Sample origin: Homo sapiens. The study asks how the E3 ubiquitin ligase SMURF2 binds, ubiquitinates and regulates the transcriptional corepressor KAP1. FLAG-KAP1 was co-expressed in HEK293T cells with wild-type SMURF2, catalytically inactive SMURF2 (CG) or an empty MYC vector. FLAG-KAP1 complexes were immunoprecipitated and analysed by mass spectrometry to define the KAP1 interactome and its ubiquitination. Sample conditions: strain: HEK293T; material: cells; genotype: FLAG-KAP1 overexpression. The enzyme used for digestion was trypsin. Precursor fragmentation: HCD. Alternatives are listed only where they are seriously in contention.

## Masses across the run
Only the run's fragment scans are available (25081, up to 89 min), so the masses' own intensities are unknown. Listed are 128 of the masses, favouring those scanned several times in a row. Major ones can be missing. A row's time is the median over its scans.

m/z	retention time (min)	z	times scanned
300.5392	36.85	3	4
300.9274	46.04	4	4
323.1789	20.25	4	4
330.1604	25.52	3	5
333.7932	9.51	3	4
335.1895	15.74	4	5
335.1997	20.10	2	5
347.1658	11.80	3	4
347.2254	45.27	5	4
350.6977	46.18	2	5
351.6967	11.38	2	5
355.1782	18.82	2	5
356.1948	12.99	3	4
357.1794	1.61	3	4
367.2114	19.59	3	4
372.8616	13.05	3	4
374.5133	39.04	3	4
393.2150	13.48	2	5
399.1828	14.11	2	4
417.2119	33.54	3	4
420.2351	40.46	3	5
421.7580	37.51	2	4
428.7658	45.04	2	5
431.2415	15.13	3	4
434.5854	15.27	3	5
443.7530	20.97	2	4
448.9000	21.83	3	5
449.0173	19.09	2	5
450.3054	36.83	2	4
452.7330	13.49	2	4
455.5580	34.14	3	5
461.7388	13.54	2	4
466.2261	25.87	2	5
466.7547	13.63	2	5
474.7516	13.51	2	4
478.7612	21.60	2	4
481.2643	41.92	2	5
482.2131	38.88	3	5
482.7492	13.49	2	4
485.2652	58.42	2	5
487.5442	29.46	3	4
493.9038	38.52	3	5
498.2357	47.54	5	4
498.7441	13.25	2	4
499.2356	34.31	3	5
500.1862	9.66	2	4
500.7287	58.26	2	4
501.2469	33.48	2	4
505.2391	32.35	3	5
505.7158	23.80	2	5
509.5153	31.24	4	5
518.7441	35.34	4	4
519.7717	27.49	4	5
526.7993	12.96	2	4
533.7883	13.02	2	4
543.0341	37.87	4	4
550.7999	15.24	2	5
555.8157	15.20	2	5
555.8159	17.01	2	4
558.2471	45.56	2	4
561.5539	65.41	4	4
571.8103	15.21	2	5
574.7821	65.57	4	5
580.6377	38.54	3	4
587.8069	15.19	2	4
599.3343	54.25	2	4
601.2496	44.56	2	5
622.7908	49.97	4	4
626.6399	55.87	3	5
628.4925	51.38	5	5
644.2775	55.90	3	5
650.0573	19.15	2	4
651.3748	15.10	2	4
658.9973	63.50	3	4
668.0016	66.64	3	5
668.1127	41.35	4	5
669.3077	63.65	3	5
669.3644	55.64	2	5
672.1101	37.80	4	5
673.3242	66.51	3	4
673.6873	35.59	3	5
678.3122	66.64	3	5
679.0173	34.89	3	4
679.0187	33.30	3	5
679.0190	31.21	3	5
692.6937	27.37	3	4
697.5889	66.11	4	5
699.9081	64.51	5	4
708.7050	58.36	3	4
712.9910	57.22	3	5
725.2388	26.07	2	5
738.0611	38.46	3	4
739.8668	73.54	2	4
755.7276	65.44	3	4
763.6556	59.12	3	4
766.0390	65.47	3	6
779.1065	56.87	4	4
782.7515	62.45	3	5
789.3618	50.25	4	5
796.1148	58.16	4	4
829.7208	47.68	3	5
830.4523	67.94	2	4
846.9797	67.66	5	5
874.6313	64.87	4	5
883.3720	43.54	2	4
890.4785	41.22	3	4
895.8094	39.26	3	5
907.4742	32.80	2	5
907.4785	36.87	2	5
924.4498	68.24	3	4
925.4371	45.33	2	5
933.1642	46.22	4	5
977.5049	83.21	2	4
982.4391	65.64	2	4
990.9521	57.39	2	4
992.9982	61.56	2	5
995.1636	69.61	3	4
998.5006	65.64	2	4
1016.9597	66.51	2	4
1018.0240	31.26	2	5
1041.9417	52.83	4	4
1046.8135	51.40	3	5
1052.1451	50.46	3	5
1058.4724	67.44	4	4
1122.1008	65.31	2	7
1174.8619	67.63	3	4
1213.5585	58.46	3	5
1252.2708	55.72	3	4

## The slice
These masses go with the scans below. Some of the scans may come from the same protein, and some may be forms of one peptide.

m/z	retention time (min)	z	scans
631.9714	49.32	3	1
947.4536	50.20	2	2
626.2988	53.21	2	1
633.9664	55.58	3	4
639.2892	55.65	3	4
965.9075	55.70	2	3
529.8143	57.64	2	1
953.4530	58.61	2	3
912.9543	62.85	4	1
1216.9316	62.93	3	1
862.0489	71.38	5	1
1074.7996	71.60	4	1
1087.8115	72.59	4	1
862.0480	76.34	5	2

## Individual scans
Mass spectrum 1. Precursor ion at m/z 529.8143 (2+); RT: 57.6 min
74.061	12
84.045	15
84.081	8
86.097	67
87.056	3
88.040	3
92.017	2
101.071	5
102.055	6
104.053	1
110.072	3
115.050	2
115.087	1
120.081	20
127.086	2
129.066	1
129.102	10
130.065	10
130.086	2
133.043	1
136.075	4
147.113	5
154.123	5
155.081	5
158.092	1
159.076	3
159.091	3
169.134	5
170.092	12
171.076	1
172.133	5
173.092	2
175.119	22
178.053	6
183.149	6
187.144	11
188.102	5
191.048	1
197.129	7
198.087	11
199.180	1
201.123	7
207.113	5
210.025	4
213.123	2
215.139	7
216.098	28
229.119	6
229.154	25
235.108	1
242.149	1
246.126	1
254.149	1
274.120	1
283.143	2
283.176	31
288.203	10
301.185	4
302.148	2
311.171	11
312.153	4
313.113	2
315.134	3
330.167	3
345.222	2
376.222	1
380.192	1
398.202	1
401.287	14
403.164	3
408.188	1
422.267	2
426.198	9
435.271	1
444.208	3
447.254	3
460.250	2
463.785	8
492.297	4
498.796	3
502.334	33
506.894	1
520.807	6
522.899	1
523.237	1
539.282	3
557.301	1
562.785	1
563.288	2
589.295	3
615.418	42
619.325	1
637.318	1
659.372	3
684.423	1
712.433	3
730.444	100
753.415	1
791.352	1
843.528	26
Labelled peaks:
y1 +R 175.119
y2 +I 288.203
y3 +L 401.287
y4 +T 502.334
y5 +L 615.418
y6 +D 730.444
y7 +L 843.528
y7²⁺ 422.267
b2 +GG 115.050
b3 +T 216.098
b5 +LD 444.208
y1-NH3 158.092
y6-H2O 712.433
y8-H2O²⁺ 463.785
y9-H2O²⁺ 492.297
b3-H2O 198.087
b4-H2O 311.171
b5-H2O 426.198
b6-H2O 539.282
b8-H2O 753.415
a2 87.056
a3 188.102
prec-H2O²⁺ 520.807
internal-GT 159.076
internal-TL-CO 187.144
internal-TL-H2O 197.129
internal-LD-CO 201.123
internal-TL 215.139
internal-LD 229.119
internal-TLD-H2O 312.153
internal-TLD 330.167
T immonium 74.061
L/I immonium 86.097
D immonium 88.040
ID: GGTLDLTLIR 99%
From: Transcription intermediary factor 1-beta (TRIM28, Q13263)

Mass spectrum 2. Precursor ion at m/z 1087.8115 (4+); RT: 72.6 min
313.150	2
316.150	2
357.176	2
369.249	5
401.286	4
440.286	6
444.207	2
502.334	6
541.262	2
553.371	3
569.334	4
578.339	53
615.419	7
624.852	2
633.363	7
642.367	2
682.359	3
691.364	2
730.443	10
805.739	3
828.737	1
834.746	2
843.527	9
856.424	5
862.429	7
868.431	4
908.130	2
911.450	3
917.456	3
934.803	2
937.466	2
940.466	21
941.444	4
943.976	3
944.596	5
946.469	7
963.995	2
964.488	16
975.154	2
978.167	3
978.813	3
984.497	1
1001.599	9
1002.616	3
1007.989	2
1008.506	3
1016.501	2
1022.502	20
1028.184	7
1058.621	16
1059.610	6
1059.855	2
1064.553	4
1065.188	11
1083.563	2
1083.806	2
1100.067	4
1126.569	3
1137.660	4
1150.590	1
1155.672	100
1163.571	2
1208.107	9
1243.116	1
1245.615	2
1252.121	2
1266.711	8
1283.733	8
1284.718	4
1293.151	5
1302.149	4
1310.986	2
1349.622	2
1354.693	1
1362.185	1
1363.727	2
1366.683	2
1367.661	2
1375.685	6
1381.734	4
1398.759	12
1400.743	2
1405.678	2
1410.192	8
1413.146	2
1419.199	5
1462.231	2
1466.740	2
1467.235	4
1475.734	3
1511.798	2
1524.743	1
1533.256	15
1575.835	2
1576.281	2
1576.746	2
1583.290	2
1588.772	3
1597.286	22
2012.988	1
Relative to scan 1, the neutral mass is about 3289.60 Da heavier. Shared peaks include scan 1's y3, y4, y5, y6 and y7.
Labelled peaks:
y3 +LIR 401.286
y4 +T 502.334
y5 +L 615.419
y6 +D 730.443
y7 +L 843.527
y9 +GT 1001.599
y10 +G 1058.621
y11 +P 1155.672
y11²⁺ 578.339
y12 +Q 1283.733
y12²⁺ 642.367
y13 +D 1398.759
b3 +(carb)-VLL 369.249
b4 +A 440.286
b5 +L 553.371
b9 1126.569
b15²⁺ 943.976
b17²⁺ +QL 1064.553
b18²⁺ +A 1100.067
b19²⁺ +T 1150.590
b20²⁺ +D 1208.107
b20³⁺ 805.739
b21³⁺ +S 834.746
b22²⁺ +T 1302.149
b22³⁺ 868.431
b23²⁺ +F 1375.685
b23³⁺ 917.456
b24²⁺ +S 1419.199
b24³⁺ 946.469
b25²⁺ +L 1475.734
b26²⁺ +D 1533.256
b26³⁺ 1022.502
b27²⁺ +Q 1597.286
b27³⁺ 1065.188
y11-H2O 1137.660
y11-H2O²⁺ 569.334
y12-NH3 1266.711
y12-H2O²⁺ 633.363
y13-NH3 1381.734
y13-NH3²⁺ 691.364
b21-NH3²⁺ 1243.116
b22-H2O²⁺ 1293.151
b23-H2O²⁺ 1366.683
b24-H2O²⁺ 1410.192
b25-H2O²⁺ 1466.740
b25-NH3²⁺ 1467.235
b26-NH3²⁺ 1524.743
b27-NH3²⁺ 1588.772
prec-NH3⁴⁺ 1083.563
internal-PGGT 313.150
internal-SLD 316.150
internal-LDQ 357.176
internal-SLDQ 444.207
internal-PGGTLD 541.262
prec-NH3⁴⁺ isotope 1083.806
ID: (carb)-VLLALFC(cam)HEPC(cam)RPLHQLATDSTFSLDQPGGTLDLTLIR 60%
From: Transcription intermediary factor 1-beta (TRIM28, Q13263), if the peptide is right

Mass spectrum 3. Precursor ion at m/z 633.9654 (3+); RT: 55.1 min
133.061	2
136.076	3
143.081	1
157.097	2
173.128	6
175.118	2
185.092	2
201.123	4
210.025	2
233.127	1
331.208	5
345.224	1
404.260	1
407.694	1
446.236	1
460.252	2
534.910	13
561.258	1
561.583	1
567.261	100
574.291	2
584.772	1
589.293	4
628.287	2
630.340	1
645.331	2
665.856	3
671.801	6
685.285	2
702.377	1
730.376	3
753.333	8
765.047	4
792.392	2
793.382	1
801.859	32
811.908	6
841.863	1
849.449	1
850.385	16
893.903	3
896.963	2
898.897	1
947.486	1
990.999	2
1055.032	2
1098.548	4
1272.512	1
Labelled peaks:
y1 +R 175.118
y3 +VG 331.208
y4 +D 446.236
y5 +Q 574.291
y7 +FA 792.392
y10²⁺ +PQE(na) 584.772
y11²⁺ +S 628.287
y12²⁺ +S 671.801
y13²⁺ +Y 753.333
y14²⁺ +P 801.859
y14³⁺ 534.910
y15²⁺ +P 850.385
y15³⁺ 567.261
y16²⁺ +S 893.903
b2 +LS 201.123
a2 173.128
Y immonium 136.076
ID: LSPPYSSPQEFAQDVGR + a sodium ion in place of a proton (+21.982 Da) (site open) 90%
From: Transcription intermediary factor 1-beta (TRIM28, Q13263)

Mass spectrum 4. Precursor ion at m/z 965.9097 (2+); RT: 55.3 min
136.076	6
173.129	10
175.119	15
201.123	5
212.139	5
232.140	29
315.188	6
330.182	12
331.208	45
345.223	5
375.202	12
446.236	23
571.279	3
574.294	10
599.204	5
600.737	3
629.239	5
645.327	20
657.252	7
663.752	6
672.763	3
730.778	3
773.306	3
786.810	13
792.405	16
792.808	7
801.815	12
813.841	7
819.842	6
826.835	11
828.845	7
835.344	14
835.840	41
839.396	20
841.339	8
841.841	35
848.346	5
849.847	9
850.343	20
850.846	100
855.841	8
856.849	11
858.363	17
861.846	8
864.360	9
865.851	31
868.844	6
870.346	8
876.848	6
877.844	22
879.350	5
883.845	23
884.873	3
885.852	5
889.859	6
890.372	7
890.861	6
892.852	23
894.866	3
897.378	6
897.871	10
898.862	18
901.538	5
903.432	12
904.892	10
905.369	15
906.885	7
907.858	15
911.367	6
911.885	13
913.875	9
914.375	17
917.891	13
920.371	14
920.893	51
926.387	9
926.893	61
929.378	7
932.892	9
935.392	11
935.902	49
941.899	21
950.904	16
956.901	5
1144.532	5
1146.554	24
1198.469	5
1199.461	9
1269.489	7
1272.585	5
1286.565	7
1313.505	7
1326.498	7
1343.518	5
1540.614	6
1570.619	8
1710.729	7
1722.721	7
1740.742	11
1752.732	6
Relative to scan 3, the neutral mass is about 30.93 Da heavier. The peaks in common include that scan's b2, y1, y3, y4, y5 and y7. Moved by the same mass, divided by the ion's charge: that scan's y15²⁺ to 865.851.
Labelled peaks:
y1 +R 175.119
y2 +G 232.140
y3 +V 331.208
y4 +D 446.236
y5 +Q 574.294
y7 +FA 792.405
y10 +PQE(fe) 1199.461
y15²⁺ 865.851
b2 +LS 201.123
b6 645.327
y15-H2O²⁺ 856.849
a2 173.129
prec-H2O²⁺ 956.901
Y immonium 136.076
ID: LSPPYSSPQEFAQDVGR + an iron(III) ion in place of three protons (+52.911 Da) (site open) 90%
From: Transcription intermediary factor 1-beta (TRIM28, Q13263)

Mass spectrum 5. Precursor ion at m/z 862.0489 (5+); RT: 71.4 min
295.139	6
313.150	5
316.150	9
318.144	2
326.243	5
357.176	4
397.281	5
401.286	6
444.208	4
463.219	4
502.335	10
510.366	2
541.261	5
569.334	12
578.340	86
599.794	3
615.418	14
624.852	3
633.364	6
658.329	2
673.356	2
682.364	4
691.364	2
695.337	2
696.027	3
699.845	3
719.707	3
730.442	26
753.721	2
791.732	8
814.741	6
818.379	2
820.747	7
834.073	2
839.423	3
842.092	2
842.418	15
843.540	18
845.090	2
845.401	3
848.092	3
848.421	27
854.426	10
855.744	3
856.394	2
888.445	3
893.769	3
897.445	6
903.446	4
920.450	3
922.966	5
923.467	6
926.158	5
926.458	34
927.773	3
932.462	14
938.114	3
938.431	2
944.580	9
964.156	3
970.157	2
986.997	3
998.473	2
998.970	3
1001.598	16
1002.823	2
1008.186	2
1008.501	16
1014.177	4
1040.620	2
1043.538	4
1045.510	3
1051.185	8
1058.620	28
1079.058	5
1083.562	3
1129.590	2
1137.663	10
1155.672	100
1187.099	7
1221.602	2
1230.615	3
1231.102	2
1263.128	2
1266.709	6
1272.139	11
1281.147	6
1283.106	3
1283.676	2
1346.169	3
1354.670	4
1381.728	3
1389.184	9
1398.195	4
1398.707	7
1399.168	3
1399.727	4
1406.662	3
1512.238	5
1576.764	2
Against scan 1, this peptide measures about 3247.59 Da heavier. The peaks in common include that scan's y3, y4, y5, y6 and y7.
Labelled peaks:
y3 +LIR 401.286
y4 +T 502.335
y5 +L 615.418
y6 +D 730.442
y7 +L 843.540
y8 +T 944.580
y9 +G 1001.598
y10 +G 1058.620
y11 +P 1155.672
y11²⁺ 578.340
b3 +VLL 326.243
b4 +A 397.281
b5 +L 510.366
b9 1083.562
b16²⁺ 986.997
b16³⁺ 658.329
b17²⁺ +L 1043.538
b17³⁺ 696.027
b18²⁺ +A 1079.058
b18³⁺ 719.707
b19²⁺ +T 1129.590
b20²⁺ +D 1187.099
b20³⁺ 791.732
b21²⁺ +S 1230.615
b21³⁺ 820.747
b22²⁺ +T 1281.147
b22³⁺ 854.426
b23²⁺ +F 1354.670
b23³⁺ 903.446
b24²⁺ +S 1398.195
b24³⁺ 932.462
b25³⁺ +L 970.157
b26²⁺ +D 1512.238
b26³⁺ 1008.501
b27³⁺ +Q 1051.185
y10-H2O 1040.620
y11-H2O 1137.663
y11-H2O²⁺ 569.334
y12-NH3 1266.709
y12-H2O²⁺ 633.364
y13-NH3 1381.728
y13-NH3²⁺ 691.364
b13-NH3 1576.764
b21-H2O²⁺ 1221.602
b22-H2O²⁺ 1272.139
b23-NH3²⁺ 1346.169
b24-H2O²⁺ 1389.184
internal-PGGT 313.150
internal-SLD 316.150
internal-LDQ 357.176
internal-SLDQ 444.208
internal-FSLD 463.219
internal-PGGTLD 541.261
b24²⁺ isotope 1398.707
ID: VLLALFC(cam)HEPC(cam)RPLHQ(deam)LATDSTFSLDQPGGTLDLTLIR 50%; alternatively VLLALFC(cam)HEPC(cam)R(cit)PLHQLATDSTFSLDQPGGTLDLTLIR 20%
The peaks do not settle the modification site.
From: Transcription intermediary factor 1-beta (TRIM28, Q13263), if the peptide is right

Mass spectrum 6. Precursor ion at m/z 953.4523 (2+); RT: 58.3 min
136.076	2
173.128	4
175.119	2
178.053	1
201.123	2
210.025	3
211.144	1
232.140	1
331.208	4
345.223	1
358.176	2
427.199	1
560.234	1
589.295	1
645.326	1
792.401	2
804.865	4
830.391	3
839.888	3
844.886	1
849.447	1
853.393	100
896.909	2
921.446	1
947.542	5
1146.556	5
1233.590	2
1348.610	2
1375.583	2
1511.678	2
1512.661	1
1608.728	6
Compared with scan 3, the neutral mass is about 6.02 Da heavier. The peaks in common include that scan's b2, y1, y3 and y7. Shifted by that mass, divided by the ion's charge: scan 3's y14²⁺ to 804.865, y15²⁺ to 853.393, y16²⁺ to 896.909.
Labelled peaks:
y1 +R 175.119
y2 +G 232.140
y3 +V 331.208
y6 +AQD 645.326
y7 +F 792.401
y8 +E 921.446
y10 +PQ 1146.556
y11 +S 1233.590
y12 +S(fo) 1348.610
y13 +Y 1511.678
y14 +P 1608.728
y14²⁺ 804.865
y15²⁺ +P 853.393
y16²⁺ +S 896.909
b2 +LS 201.123
y15-NH3²⁺ 844.886
a2 173.128
internal-PPY 358.176
internal-PPYS(fo)S 560.234
Y immonium 136.076
ID: LSPPYS(fo)SPQEFAQDVGR 85%
From: Transcription intermediary factor 1-beta (TRIM28, Q13263)

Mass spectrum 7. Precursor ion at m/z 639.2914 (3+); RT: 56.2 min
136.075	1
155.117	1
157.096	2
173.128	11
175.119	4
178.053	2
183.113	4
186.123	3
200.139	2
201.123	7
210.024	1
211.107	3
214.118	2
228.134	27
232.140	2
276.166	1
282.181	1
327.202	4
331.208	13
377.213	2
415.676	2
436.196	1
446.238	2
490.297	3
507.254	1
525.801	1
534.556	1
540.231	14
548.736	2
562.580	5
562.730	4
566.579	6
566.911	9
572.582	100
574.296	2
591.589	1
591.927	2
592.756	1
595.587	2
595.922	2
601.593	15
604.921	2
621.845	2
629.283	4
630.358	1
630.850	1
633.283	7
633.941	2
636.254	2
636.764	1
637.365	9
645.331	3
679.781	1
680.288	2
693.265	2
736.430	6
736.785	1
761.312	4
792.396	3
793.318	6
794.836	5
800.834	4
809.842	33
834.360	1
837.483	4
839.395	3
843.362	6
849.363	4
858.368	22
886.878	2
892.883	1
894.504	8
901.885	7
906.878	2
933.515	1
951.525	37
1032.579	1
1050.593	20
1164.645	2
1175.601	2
Compared with scan 6, this peptide measures about 9.96 Da heavier. The peaks in common include scan 6's b2, y1, y2, y3 and y7. Moved by the same mass, divided by the ion's charge: that scan's y14²⁺ to 809.842, y15²⁺ to 858.368, y16²⁺ to 901.885.
Labelled peaks:
y1 +R 175.119
y2 +G 232.140
y3 +V 331.208
y4 +D 446.238
y5 +Q 574.296
y7 +FA 792.396
y10²⁺ +PQE(k) 592.756
y12²⁺ +SS 679.781
y13²⁺ +Y 761.312
y14²⁺ +P 809.842
y14³⁺ 540.231
y15²⁺ +P 858.368
y15³⁺ 572.582
y16²⁺ +S 901.885
y16³⁺ 601.593
b2 +LS 201.123
b6 645.331
y14-H2O²⁺ 800.834
y15-H2O²⁺ 849.363
y16-H2O²⁺ 892.883
b2-H2O 183.113
b4-H2O 377.213
a2 173.128
prec-H2O³⁺ 633.283
Y immonium 136.075
y12²⁺ isotope 680.288
ID: LSPPYSSPQEFAQDVGR with a potassium ion in place of a proton (+37.956 Da) (unlocalised) 90%
From: Transcription intermediary factor 1-beta (TRIM28, Q13263)

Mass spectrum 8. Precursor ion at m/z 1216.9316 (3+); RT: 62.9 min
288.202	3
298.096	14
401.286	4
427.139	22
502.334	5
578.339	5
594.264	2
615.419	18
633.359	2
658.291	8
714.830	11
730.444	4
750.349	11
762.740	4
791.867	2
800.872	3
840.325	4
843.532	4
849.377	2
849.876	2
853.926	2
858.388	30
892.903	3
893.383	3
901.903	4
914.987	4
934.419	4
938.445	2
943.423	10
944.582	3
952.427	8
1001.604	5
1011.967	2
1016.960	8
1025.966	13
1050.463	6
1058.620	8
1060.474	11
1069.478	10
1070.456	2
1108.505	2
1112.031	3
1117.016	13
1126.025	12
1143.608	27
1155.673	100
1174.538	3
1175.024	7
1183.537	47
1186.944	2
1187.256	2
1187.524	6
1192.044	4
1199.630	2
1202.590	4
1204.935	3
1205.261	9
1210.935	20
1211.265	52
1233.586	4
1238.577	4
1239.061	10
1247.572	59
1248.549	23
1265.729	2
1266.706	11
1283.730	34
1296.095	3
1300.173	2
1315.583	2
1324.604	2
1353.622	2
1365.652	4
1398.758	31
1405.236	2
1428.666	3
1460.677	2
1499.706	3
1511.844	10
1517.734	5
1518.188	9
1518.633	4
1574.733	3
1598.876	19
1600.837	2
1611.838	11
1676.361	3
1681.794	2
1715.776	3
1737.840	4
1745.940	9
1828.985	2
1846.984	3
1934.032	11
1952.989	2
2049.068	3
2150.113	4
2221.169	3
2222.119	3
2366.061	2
Against scan 1, this peptide measures about 2590.16 Da heavier. Shared peaks include that scan's y2, y3, y4, y5, y6 and y7.
Labelled peaks:
y2 +IR 288.202
y3 +L 401.286
y4 +T 502.334
y5 +L 615.419
y6 +D 730.444
y7 +L 843.532
y8 +T 944.582
y9 +G 1001.604
y10 +G 1058.620
y11 +P 1155.673
y11²⁺ 578.339
y12 +Q 1283.730
y13 +D 1398.758
y14 +L 1511.844
y15 +S 1598.876
y16 +F 1745.940
y17 +T 1846.984
y18 +S 1934.032
y19 +D 2049.068
y20 +T 2150.113
y21 +A 2221.169
y24²⁺ +HQL 1300.173
y26²⁺ +PL 1405.236
y29²⁺ +PC(cam)R 1611.838
y30²⁺ +E 1676.361
b2 +C(cam)H 298.096
b3 +E 427.139
b6 +PC(cam)R 840.325
b8 +PL 1050.463
b9 +H 1187.524
b9²⁺ 594.264
b10 +Q 1315.583
b10²⁺ 658.291
b11 +L 1428.666
b11²⁺ 714.830
b12 +A 1499.706
b12²⁺ 750.349
b13²⁺ +T 800.872
b14 +D 1715.776
b14²⁺ 858.388
b15²⁺ +S 901.903
b16²⁺ +T 952.427
b17²⁺ +F 1025.966
b18²⁺ +S 1069.478
b19²⁺ +L 1126.025
b20 +D 2366.061
b20²⁺ 1183.537
b21²⁺ +Q 1247.572
b22²⁺ +P 1296.095
b23²⁺ +G 1324.604
b31²⁺ 1737.840
y12-H2O 1265.729
y12-NH3 1266.706
y12-H2O²⁺ 633.359
y17-H2O 1828.985
y17-H2O²⁺ 914.987
b13-H2O²⁺ 791.867
b14-H2O²⁺ 849.377
b14-NH3²⁺ 849.876
b15-H2O²⁺ 892.903
b15-NH3²⁺ 893.383
b16-H2O²⁺ 943.423
b17-H2O²⁺ 1016.960
b18-H2O²⁺ 1060.474
b19-H2O²⁺ 1117.016
b20-H2O²⁺ 1174.538
b20-NH3²⁺ 1175.024
b21-H2O²⁺ 1238.577
b21-NH3²⁺ 1239.061
prec-H2O³⁺ 1210.935
prec-NH3³⁺ 1211.265
ID: C(cam)HEPC(cam)RPLHQLATDSTFSLDQPGGTLDLTLIR 99%
From: Transcription intermediary factor 1-beta (TRIM28, Q13263)

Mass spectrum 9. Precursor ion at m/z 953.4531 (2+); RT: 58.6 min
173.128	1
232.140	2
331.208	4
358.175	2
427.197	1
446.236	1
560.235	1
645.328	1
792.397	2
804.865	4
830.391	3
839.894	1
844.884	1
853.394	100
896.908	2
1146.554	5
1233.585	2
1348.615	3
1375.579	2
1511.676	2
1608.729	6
Same precursor as scan 6 and at about the same time. The peaks in common include scan 6's y10, y11, y12, y13, y14, y14²⁺, y15²⁺ and y16²⁺.
Labelled peaks:
y2 +GR 232.140
y3 +V 331.208
y4 +D 446.236
y6 +AQ 645.328
y7 +F 792.397
y10 +PQE 1146.554
y11 +S 1233.585
y12 +S(fo) 1348.615
y13 +Y 1511.676
y14 +P 1608.729
y14²⁺ 804.865
y15²⁺ +P 853.394
y16²⁺ +S 896.908
y15-NH3²⁺ 844.884
a2 173.128
internal-PPY 358.175
internal-PPYS(fo)S 560.235
ID: LSPPYS(fo)SPQEFAQDVGR 85%
From: Transcription intermediary factor 1-beta (TRIM28, Q13263)

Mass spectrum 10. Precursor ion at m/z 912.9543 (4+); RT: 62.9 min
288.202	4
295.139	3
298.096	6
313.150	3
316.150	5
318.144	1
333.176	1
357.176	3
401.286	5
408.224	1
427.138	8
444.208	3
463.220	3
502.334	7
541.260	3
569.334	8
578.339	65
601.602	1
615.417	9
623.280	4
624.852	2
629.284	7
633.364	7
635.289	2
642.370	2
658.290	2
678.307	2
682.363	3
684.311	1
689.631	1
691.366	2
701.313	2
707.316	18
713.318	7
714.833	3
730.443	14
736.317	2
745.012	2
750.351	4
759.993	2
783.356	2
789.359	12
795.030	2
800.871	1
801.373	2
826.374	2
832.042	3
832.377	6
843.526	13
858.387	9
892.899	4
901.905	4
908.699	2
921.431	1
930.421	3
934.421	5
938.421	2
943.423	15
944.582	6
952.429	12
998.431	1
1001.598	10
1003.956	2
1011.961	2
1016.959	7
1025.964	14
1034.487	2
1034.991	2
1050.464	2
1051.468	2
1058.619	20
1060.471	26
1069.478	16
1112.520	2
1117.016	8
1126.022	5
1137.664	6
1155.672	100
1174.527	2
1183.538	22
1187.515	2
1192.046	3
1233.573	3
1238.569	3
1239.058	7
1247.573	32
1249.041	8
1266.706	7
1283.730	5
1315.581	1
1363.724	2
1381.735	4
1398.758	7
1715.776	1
The same neutral mass as scan 8, in a different charge state and at about the same time. Recurring here: scan 8's y7, y8, y9, y10, y11, y11²⁺, y12 and y13.
Labelled peaks:
y2 +IR 288.202
y3 +L 401.286
y4 +T 502.334
y5 +L 615.417
y6 +D 730.443
y7 +L 843.526
y8 +T 944.582
y9 +G 1001.598
y10 +G 1058.619
y11 +P 1155.672
y11²⁺ 578.339
y12 +Q 1283.730
y12²⁺ 642.370
y13 +D 1398.758
b2 +C(cam)H 298.096
b3 +E 427.138
b8 1050.464
b9 +H 1187.515
b10 +Q 1315.581
b10²⁺ 658.290
b11²⁺ +L 714.833
b12²⁺ +A 750.351
b13²⁺ +T 800.871
b14 +D 1715.776
b14²⁺ 858.387
b15²⁺ +S 901.905
b15³⁺ 601.602
b16²⁺ +T 952.429
b16³⁺ 635.289
b17²⁺ +F 1025.964
b17³⁺ 684.311
b18²⁺ +S 1069.478
b18³⁺ 713.318
b19²⁺ +L 1126.022
b20²⁺ +D 1183.538
b20³⁺ 789.359
b21²⁺ +Q 1247.573
b21³⁺ 832.042
y11-H2O 1137.664
y11-H2O²⁺ 569.334
y12-NH3 1266.706
y12-H2O²⁺ 633.364
y13-NH3 1381.735
y13-NH3²⁺ 691.366
b15-H2O²⁺ 892.899
b16-H2O²⁺ 943.423
b17-H2O²⁺ 1016.959
b18-H2O²⁺ 1060.471
b19-H2O²⁺ 1117.016
b20-H2O²⁺ 1174.527
b21-H2O²⁺ 1238.569
b21-NH3²⁺ 1239.058
prec-NH3⁴⁺ 908.699
internal-PGGT 313.150
internal-SLD 316.150
internal-LDQ 357.176
internal-SLDQ 444.208
internal-FSLD 463.220
internal-PGGTLD 541.260
b13²⁺ isotope 801.373
b21³⁺ isotope 832.377
b8 isotope 1051.468
ID: C(cam)HEPC(cam)RPLHQLATDSTFSLDQPGGTLDLTLIR 99%
From: Transcription intermediary factor 1-beta (TRIM28, Q13263)

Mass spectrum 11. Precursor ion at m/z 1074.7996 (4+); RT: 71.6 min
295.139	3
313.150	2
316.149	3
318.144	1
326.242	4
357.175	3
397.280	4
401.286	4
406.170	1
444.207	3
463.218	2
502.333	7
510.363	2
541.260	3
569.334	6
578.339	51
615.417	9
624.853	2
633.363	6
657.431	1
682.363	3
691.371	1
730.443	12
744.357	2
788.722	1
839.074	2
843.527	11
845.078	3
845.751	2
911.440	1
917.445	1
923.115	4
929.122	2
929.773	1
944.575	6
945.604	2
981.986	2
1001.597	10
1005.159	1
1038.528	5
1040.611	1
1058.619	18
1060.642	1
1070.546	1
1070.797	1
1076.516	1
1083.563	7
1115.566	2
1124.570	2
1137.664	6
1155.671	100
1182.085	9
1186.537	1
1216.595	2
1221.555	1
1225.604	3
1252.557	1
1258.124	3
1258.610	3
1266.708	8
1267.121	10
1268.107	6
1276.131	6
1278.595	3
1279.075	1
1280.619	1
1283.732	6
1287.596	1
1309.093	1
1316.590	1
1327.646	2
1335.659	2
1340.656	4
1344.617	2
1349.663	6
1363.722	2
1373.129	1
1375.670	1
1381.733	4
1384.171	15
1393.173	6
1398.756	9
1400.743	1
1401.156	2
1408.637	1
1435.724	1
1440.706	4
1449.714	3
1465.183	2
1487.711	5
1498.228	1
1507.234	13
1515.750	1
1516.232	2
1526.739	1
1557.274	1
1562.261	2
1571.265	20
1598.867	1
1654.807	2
Compared with scan 10, this peptide measures about 647.38 Da heavier. Shared peaks include that scan's y7, y8, y9, y10, y11, y11²⁺, y12 and y13. Shifted by that mass, divided by the ion's charge: scan 10's b10²⁺ to 981.986 (b16²⁺ here), b11²⁺ to 1038.528 (b17²⁺ here), b13²⁺ to 1124.570 (b19²⁺ here), b14²⁺ to 1182.085 (b20²⁺ here), b15²⁺ to 1225.604 (b21²⁺ here).
Labelled peaks:
y3 +LIR 401.286
y4 +T 502.333
y5 +L 615.417
y6 +D 730.443
y7 +L 843.527
y8 +T 944.575
y9 +G 1001.597
y10 +G 1058.619
y11 +P 1155.671
y11²⁺ 578.339
y12 +Q 1283.732
y13 +D 1398.756
y15 +SL 1598.867
b3 +VLL 326.242
b4 +A 397.280
b5 +L 510.363
b6 +F 657.431
b9 +C(cam)HE 1083.563
b12 +PC(triox)R 1487.711
b12²⁺ 744.357
b16²⁺ 981.986
b17²⁺ +L 1038.528
b19²⁺ +AT 1124.570
b20²⁺ +D 1182.085
b21²⁺ +S 1225.604
b22²⁺ +T 1276.131
b23²⁺ +F 1349.663
b24²⁺ +S 1393.173
b24³⁺ 929.122
b25²⁺ +L 1449.714
b26²⁺ +D 1507.234
b26³⁺ 1005.159
b27²⁺ +Q 1571.265
y10-H2O 1040.611
y11-H2O 1137.664
y11-H2O²⁺ 569.334
y12-NH3 1266.708
y12-H2O²⁺ 633.363
y13-NH3 1381.733
y13-NH3²⁺ 691.371
b19-H2O²⁺ 1115.566
b21-H2O²⁺ 1216.595
b22-H2O²⁺ 1267.121
b23-H2O²⁺ 1340.656
b24-H2O²⁺ 1384.171
b25-H2O²⁺ 1440.706
b26-H2O²⁺ 1498.228
b27-H2O²⁺ 1562.261
prec-NH3⁴⁺ 1070.546
internal-PGGT 313.150
internal-SLD 316.149
internal-LDQ 357.175
internal-SLDQ 444.207
internal-FSLD 463.218
internal-PGGTLD 541.260
prec-NH3⁴⁺ isotope 1070.797
ID: VLLALFC(cam)HEPC(triox)RPLHQLATDSTFSLDQPGGTLDLTLIR 85%
From: Transcription intermediary factor 1-beta (TRIM28, Q13263)

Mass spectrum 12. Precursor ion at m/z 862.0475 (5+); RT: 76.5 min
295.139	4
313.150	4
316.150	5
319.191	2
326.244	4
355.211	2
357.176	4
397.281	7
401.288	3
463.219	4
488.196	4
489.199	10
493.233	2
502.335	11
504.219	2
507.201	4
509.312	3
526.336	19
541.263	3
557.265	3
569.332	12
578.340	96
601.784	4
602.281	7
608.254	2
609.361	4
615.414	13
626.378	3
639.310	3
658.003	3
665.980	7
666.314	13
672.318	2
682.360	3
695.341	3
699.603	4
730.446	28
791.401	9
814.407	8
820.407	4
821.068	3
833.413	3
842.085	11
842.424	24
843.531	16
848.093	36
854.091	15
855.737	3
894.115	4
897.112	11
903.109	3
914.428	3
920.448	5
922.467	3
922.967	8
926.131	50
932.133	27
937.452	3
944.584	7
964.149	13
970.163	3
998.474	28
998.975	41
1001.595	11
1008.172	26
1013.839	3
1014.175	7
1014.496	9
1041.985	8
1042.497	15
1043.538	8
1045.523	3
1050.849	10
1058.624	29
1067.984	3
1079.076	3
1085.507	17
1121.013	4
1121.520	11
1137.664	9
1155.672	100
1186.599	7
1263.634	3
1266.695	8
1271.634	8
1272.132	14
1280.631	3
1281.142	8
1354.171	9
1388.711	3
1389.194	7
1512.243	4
Labelled peaks:
y3 +LIR 401.288
y4 +T 502.335
y5 +L 615.414
y6 +D 730.446
y7 +L 843.531
y8 +T 944.584
y9 +G 1001.595
y10 +G 1058.624
y11 +P 1155.672
y11²⁺ 578.340
b3 +VLL 326.244
b4 +A 397.281
b15²⁺ 922.467
b17²⁺ +Q(deam)L 1043.538
b22²⁺ 1281.142
b25³⁺ +FSL 970.163
b26²⁺ +D 1512.243
y11-H2O 1137.664
y11-H2O²⁺ 569.332
y12-NH3 1266.695
b22-H2O²⁺ 1272.132
b24-H2O²⁺ 1389.194
internal-PGGT 313.150
internal-SLD 316.150
internal-LDQ 357.176
internal-FSLD 463.219
internal-PGGTLD 541.263
ID: VLLALFC(cam)HEPC(cam)RPLHQ(deam)LATDSTFSLDQPGGTLDLTLIR 25%; alternatively VLLALFC(cam)HEPC(cam)R(cit)PLHQLATDSTFSLDQPGGTLDLTLIR 5%
The peaks do not settle the modification site.
From: Transcription intermediary factor 1-beta (TRIM28, Q13263), if the peptide is right

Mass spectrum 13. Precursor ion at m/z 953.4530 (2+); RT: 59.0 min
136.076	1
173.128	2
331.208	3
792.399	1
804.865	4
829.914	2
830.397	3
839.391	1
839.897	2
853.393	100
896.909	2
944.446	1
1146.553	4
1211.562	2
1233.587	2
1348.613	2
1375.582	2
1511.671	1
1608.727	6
Same precursor as scan 9 and at about the same time. Shared peaks include scan 9's y10, y11, y12, y13, y14, y14²⁺, y15²⁺ and y16²⁺.
Labelled peaks:
y3 +VGR 331.208
y7 792.399
y10 +PQE 1146.553
y11 +S 1233.587
y12 +S(fo) 1348.613
y13 +Y 1511.671
y14 +P 1608.727
y14²⁺ 804.865
y15²⁺ +P 853.393
y16²⁺ +S 896.909
b8-H2O 839.391
a2 173.128
prec-H2O²⁺ 944.446
Y immonium 136.076
ID: LSPPYS(fo)SPQEFAQDVGR 85%
From: Transcription intermediary factor 1-beta (TRIM28, Q13263)

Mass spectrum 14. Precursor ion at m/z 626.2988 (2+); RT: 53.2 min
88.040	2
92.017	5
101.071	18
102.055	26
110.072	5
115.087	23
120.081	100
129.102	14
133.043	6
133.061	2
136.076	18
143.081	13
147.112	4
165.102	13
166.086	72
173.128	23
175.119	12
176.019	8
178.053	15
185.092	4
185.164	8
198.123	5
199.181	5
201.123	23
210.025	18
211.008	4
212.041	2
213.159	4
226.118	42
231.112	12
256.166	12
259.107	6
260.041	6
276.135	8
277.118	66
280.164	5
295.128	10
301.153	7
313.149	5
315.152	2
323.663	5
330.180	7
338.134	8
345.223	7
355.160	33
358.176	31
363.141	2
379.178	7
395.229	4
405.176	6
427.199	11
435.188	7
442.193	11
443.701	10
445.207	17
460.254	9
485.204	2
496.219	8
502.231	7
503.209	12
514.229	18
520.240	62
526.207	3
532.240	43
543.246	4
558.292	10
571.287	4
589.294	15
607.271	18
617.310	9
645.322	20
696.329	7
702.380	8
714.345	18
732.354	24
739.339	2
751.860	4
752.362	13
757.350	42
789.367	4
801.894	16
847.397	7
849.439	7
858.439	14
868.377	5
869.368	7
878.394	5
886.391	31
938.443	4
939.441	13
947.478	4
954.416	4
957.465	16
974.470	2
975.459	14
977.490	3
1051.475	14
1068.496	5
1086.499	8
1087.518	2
Against scan 4, this peptide measures about 679.22 Da lighter. The peaks in common include scan 4's b2 and b6. Shifted by that mass: scan 4's y10 to 520.240 (y4 here).
Labelled peaks:
y1 +F 166.086
y2 +E 295.128
y4 +PQ 520.240
y5 +S 607.271
y8 +PYS 954.416
y9 +P 1051.475
b2 +LS 201.123
b4 +PP 395.229
b5 +Y 558.292
b6 +S 645.322
b7 +S 732.354
b9 +PQ 957.465
b10 +E 1086.499
y2-H2O 277.118
y3-H2O 405.176
y4-H2O 502.231
y4-NH3 503.209
b3-H2O 280.164
b7-H2O 714.345
b10-H2O 1068.496
a2 173.128
internal-SP 185.092
internal-PQ-CO 198.123
internal-PQ 226.118
internal-SPQ 313.149
internal-YSS 338.134
internal-PQE 355.160
internal-PPY 358.176
internal-PYSS 435.188
internal-SPQE 442.193
internal-SPPY 445.207
internal-PPYSS 532.240
Q immonium 101.071
E immonium 102.055
F immonium 120.081
Y immonium 136.076
ID: LSPPYSSPQEF 99%
From: Transcription intermediary factor 1-beta (TRIM28, Q13263)

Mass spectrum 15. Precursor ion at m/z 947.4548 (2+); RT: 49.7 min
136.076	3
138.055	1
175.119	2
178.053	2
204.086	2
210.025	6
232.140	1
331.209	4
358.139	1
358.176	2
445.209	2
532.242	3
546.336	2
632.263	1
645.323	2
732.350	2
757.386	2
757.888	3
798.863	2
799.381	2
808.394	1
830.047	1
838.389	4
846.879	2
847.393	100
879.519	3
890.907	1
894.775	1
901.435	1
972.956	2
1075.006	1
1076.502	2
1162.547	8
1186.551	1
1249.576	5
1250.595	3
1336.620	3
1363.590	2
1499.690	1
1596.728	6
Labelled peaks: -
ID: unassigned

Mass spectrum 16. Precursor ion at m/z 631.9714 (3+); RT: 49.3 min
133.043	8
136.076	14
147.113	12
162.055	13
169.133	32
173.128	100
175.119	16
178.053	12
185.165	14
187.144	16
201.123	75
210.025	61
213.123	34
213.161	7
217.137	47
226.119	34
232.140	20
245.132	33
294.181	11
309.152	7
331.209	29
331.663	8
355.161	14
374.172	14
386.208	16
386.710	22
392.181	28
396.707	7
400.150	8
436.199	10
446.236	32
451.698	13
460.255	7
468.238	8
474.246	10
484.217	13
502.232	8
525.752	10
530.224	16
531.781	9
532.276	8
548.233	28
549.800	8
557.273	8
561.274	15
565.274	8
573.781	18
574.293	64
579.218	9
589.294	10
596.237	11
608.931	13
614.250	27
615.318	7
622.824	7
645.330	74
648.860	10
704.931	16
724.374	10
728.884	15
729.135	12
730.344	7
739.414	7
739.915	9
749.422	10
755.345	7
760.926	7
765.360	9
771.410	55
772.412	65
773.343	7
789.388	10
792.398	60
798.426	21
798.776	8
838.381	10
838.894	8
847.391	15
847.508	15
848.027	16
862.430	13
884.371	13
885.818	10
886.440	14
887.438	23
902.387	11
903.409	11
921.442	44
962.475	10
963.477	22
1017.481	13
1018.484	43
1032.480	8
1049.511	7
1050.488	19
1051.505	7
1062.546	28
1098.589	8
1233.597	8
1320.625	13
Labelled peaks:
y1 +R 175.119
y2 +G 232.140
y3 +V 331.209
y4 +D 446.236
y6 +AQ 645.330
y7 +F 792.398
y7²⁺ 396.707
y8 +E 921.442
y9 +Q 1049.511
y10²⁺ +P 573.781
y11 +S 1233.597
y15²⁺ 847.391
b2 +LS 201.123
b5 +P(ox)PY 574.293
b12 1320.625
y5-NH3 557.273
y9-NH3 1032.480
y10-NH3²⁺ 565.274
y15-H2O²⁺ 838.381
y15-NH3²⁺ 838.894
b7-H2O 730.344
a2 173.128
internal-PQE 355.161
internal-P(ox)PY 374.172
internal-PQEF 502.232
internal-P(ox)PYSS 548.233
Y immonium 136.076
ID: LSP(ox)PYSSPQEFAQDVGR 40%; alternatively LSPP(ox)YSSPQEFAQDVGR 35%
The peaks do not settle the modification site.
From: Transcription intermediary factor 1-beta (TRIM28, Q13263), if the peptide is right

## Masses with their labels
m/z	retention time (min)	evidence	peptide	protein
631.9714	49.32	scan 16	LSP(ox)PYSSPQEFAQDVGR (only a guess)	TRIM28, if the peptide is right
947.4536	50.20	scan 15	unknown	-
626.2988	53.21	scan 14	LSPPYSSPQEF	TRIM28
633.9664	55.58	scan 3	LSPPYSSPQEFAQDVGR + a sodium ion in place of a proton (+21.982 Da) (site open)	TRIM28
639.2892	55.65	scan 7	LSPPYSSPQEFAQDVGR and a potassium ion in place of a proton (+37.956 Da), position not fixed by the fragments	TRIM28
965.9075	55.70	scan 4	LSPPYSSPQEFAQDVGR, carrying an iron(III) ion in place of three protons (+52.911 Da) at an undetermined site	TRIM28
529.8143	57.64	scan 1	GGTLDLTLIR	TRIM28
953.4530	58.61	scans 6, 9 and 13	LSPPYS(fo)SPQEFAQDVGR	TRIM28
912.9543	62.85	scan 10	C(cam)HEPC(cam)RPLHQLATDSTFSLDQPGGTLDLTLIR	TRIM28
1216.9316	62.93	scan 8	C(cam)HEPC(cam)RPLHQLATDSTFSLDQPGGTLDLTLIR	TRIM28
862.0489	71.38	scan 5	VLLALFC(cam)HEPC(cam)RPLHQ(deam)LATDSTFSLDQPGGTLDLTLIR (uncertain)	TRIM28, if the peptide is right
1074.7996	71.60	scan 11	VLLALFC(cam)HEPC(triox)RPLHQLATDSTFSLDQPGGTLDLTLIR	TRIM28
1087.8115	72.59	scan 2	(carb)-VLLALFC(cam)HEPC(cam)RPLHQLATDSTFSLDQPGGTLDLTLIR (uncertain)	TRIM28, if the peptide is right
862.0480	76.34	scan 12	VLLALFC(cam)HEPC(cam)RPLHQ(deam)LATDSTFSLDQPGGTLDLTLIR (only a guess)	TRIM28, if the peptide is right

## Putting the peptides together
- Scans 1, 3, 4, 6, 7, 8, 9, 10, 11, 13 and 14: 5 peptides of Transcription intermediary factor 1-beta (TRIM28, Q13263). These scans cover residues 707-744 and 751-767 of its 835 residues. Scans 2, 5, 12 and 16 may belong here too.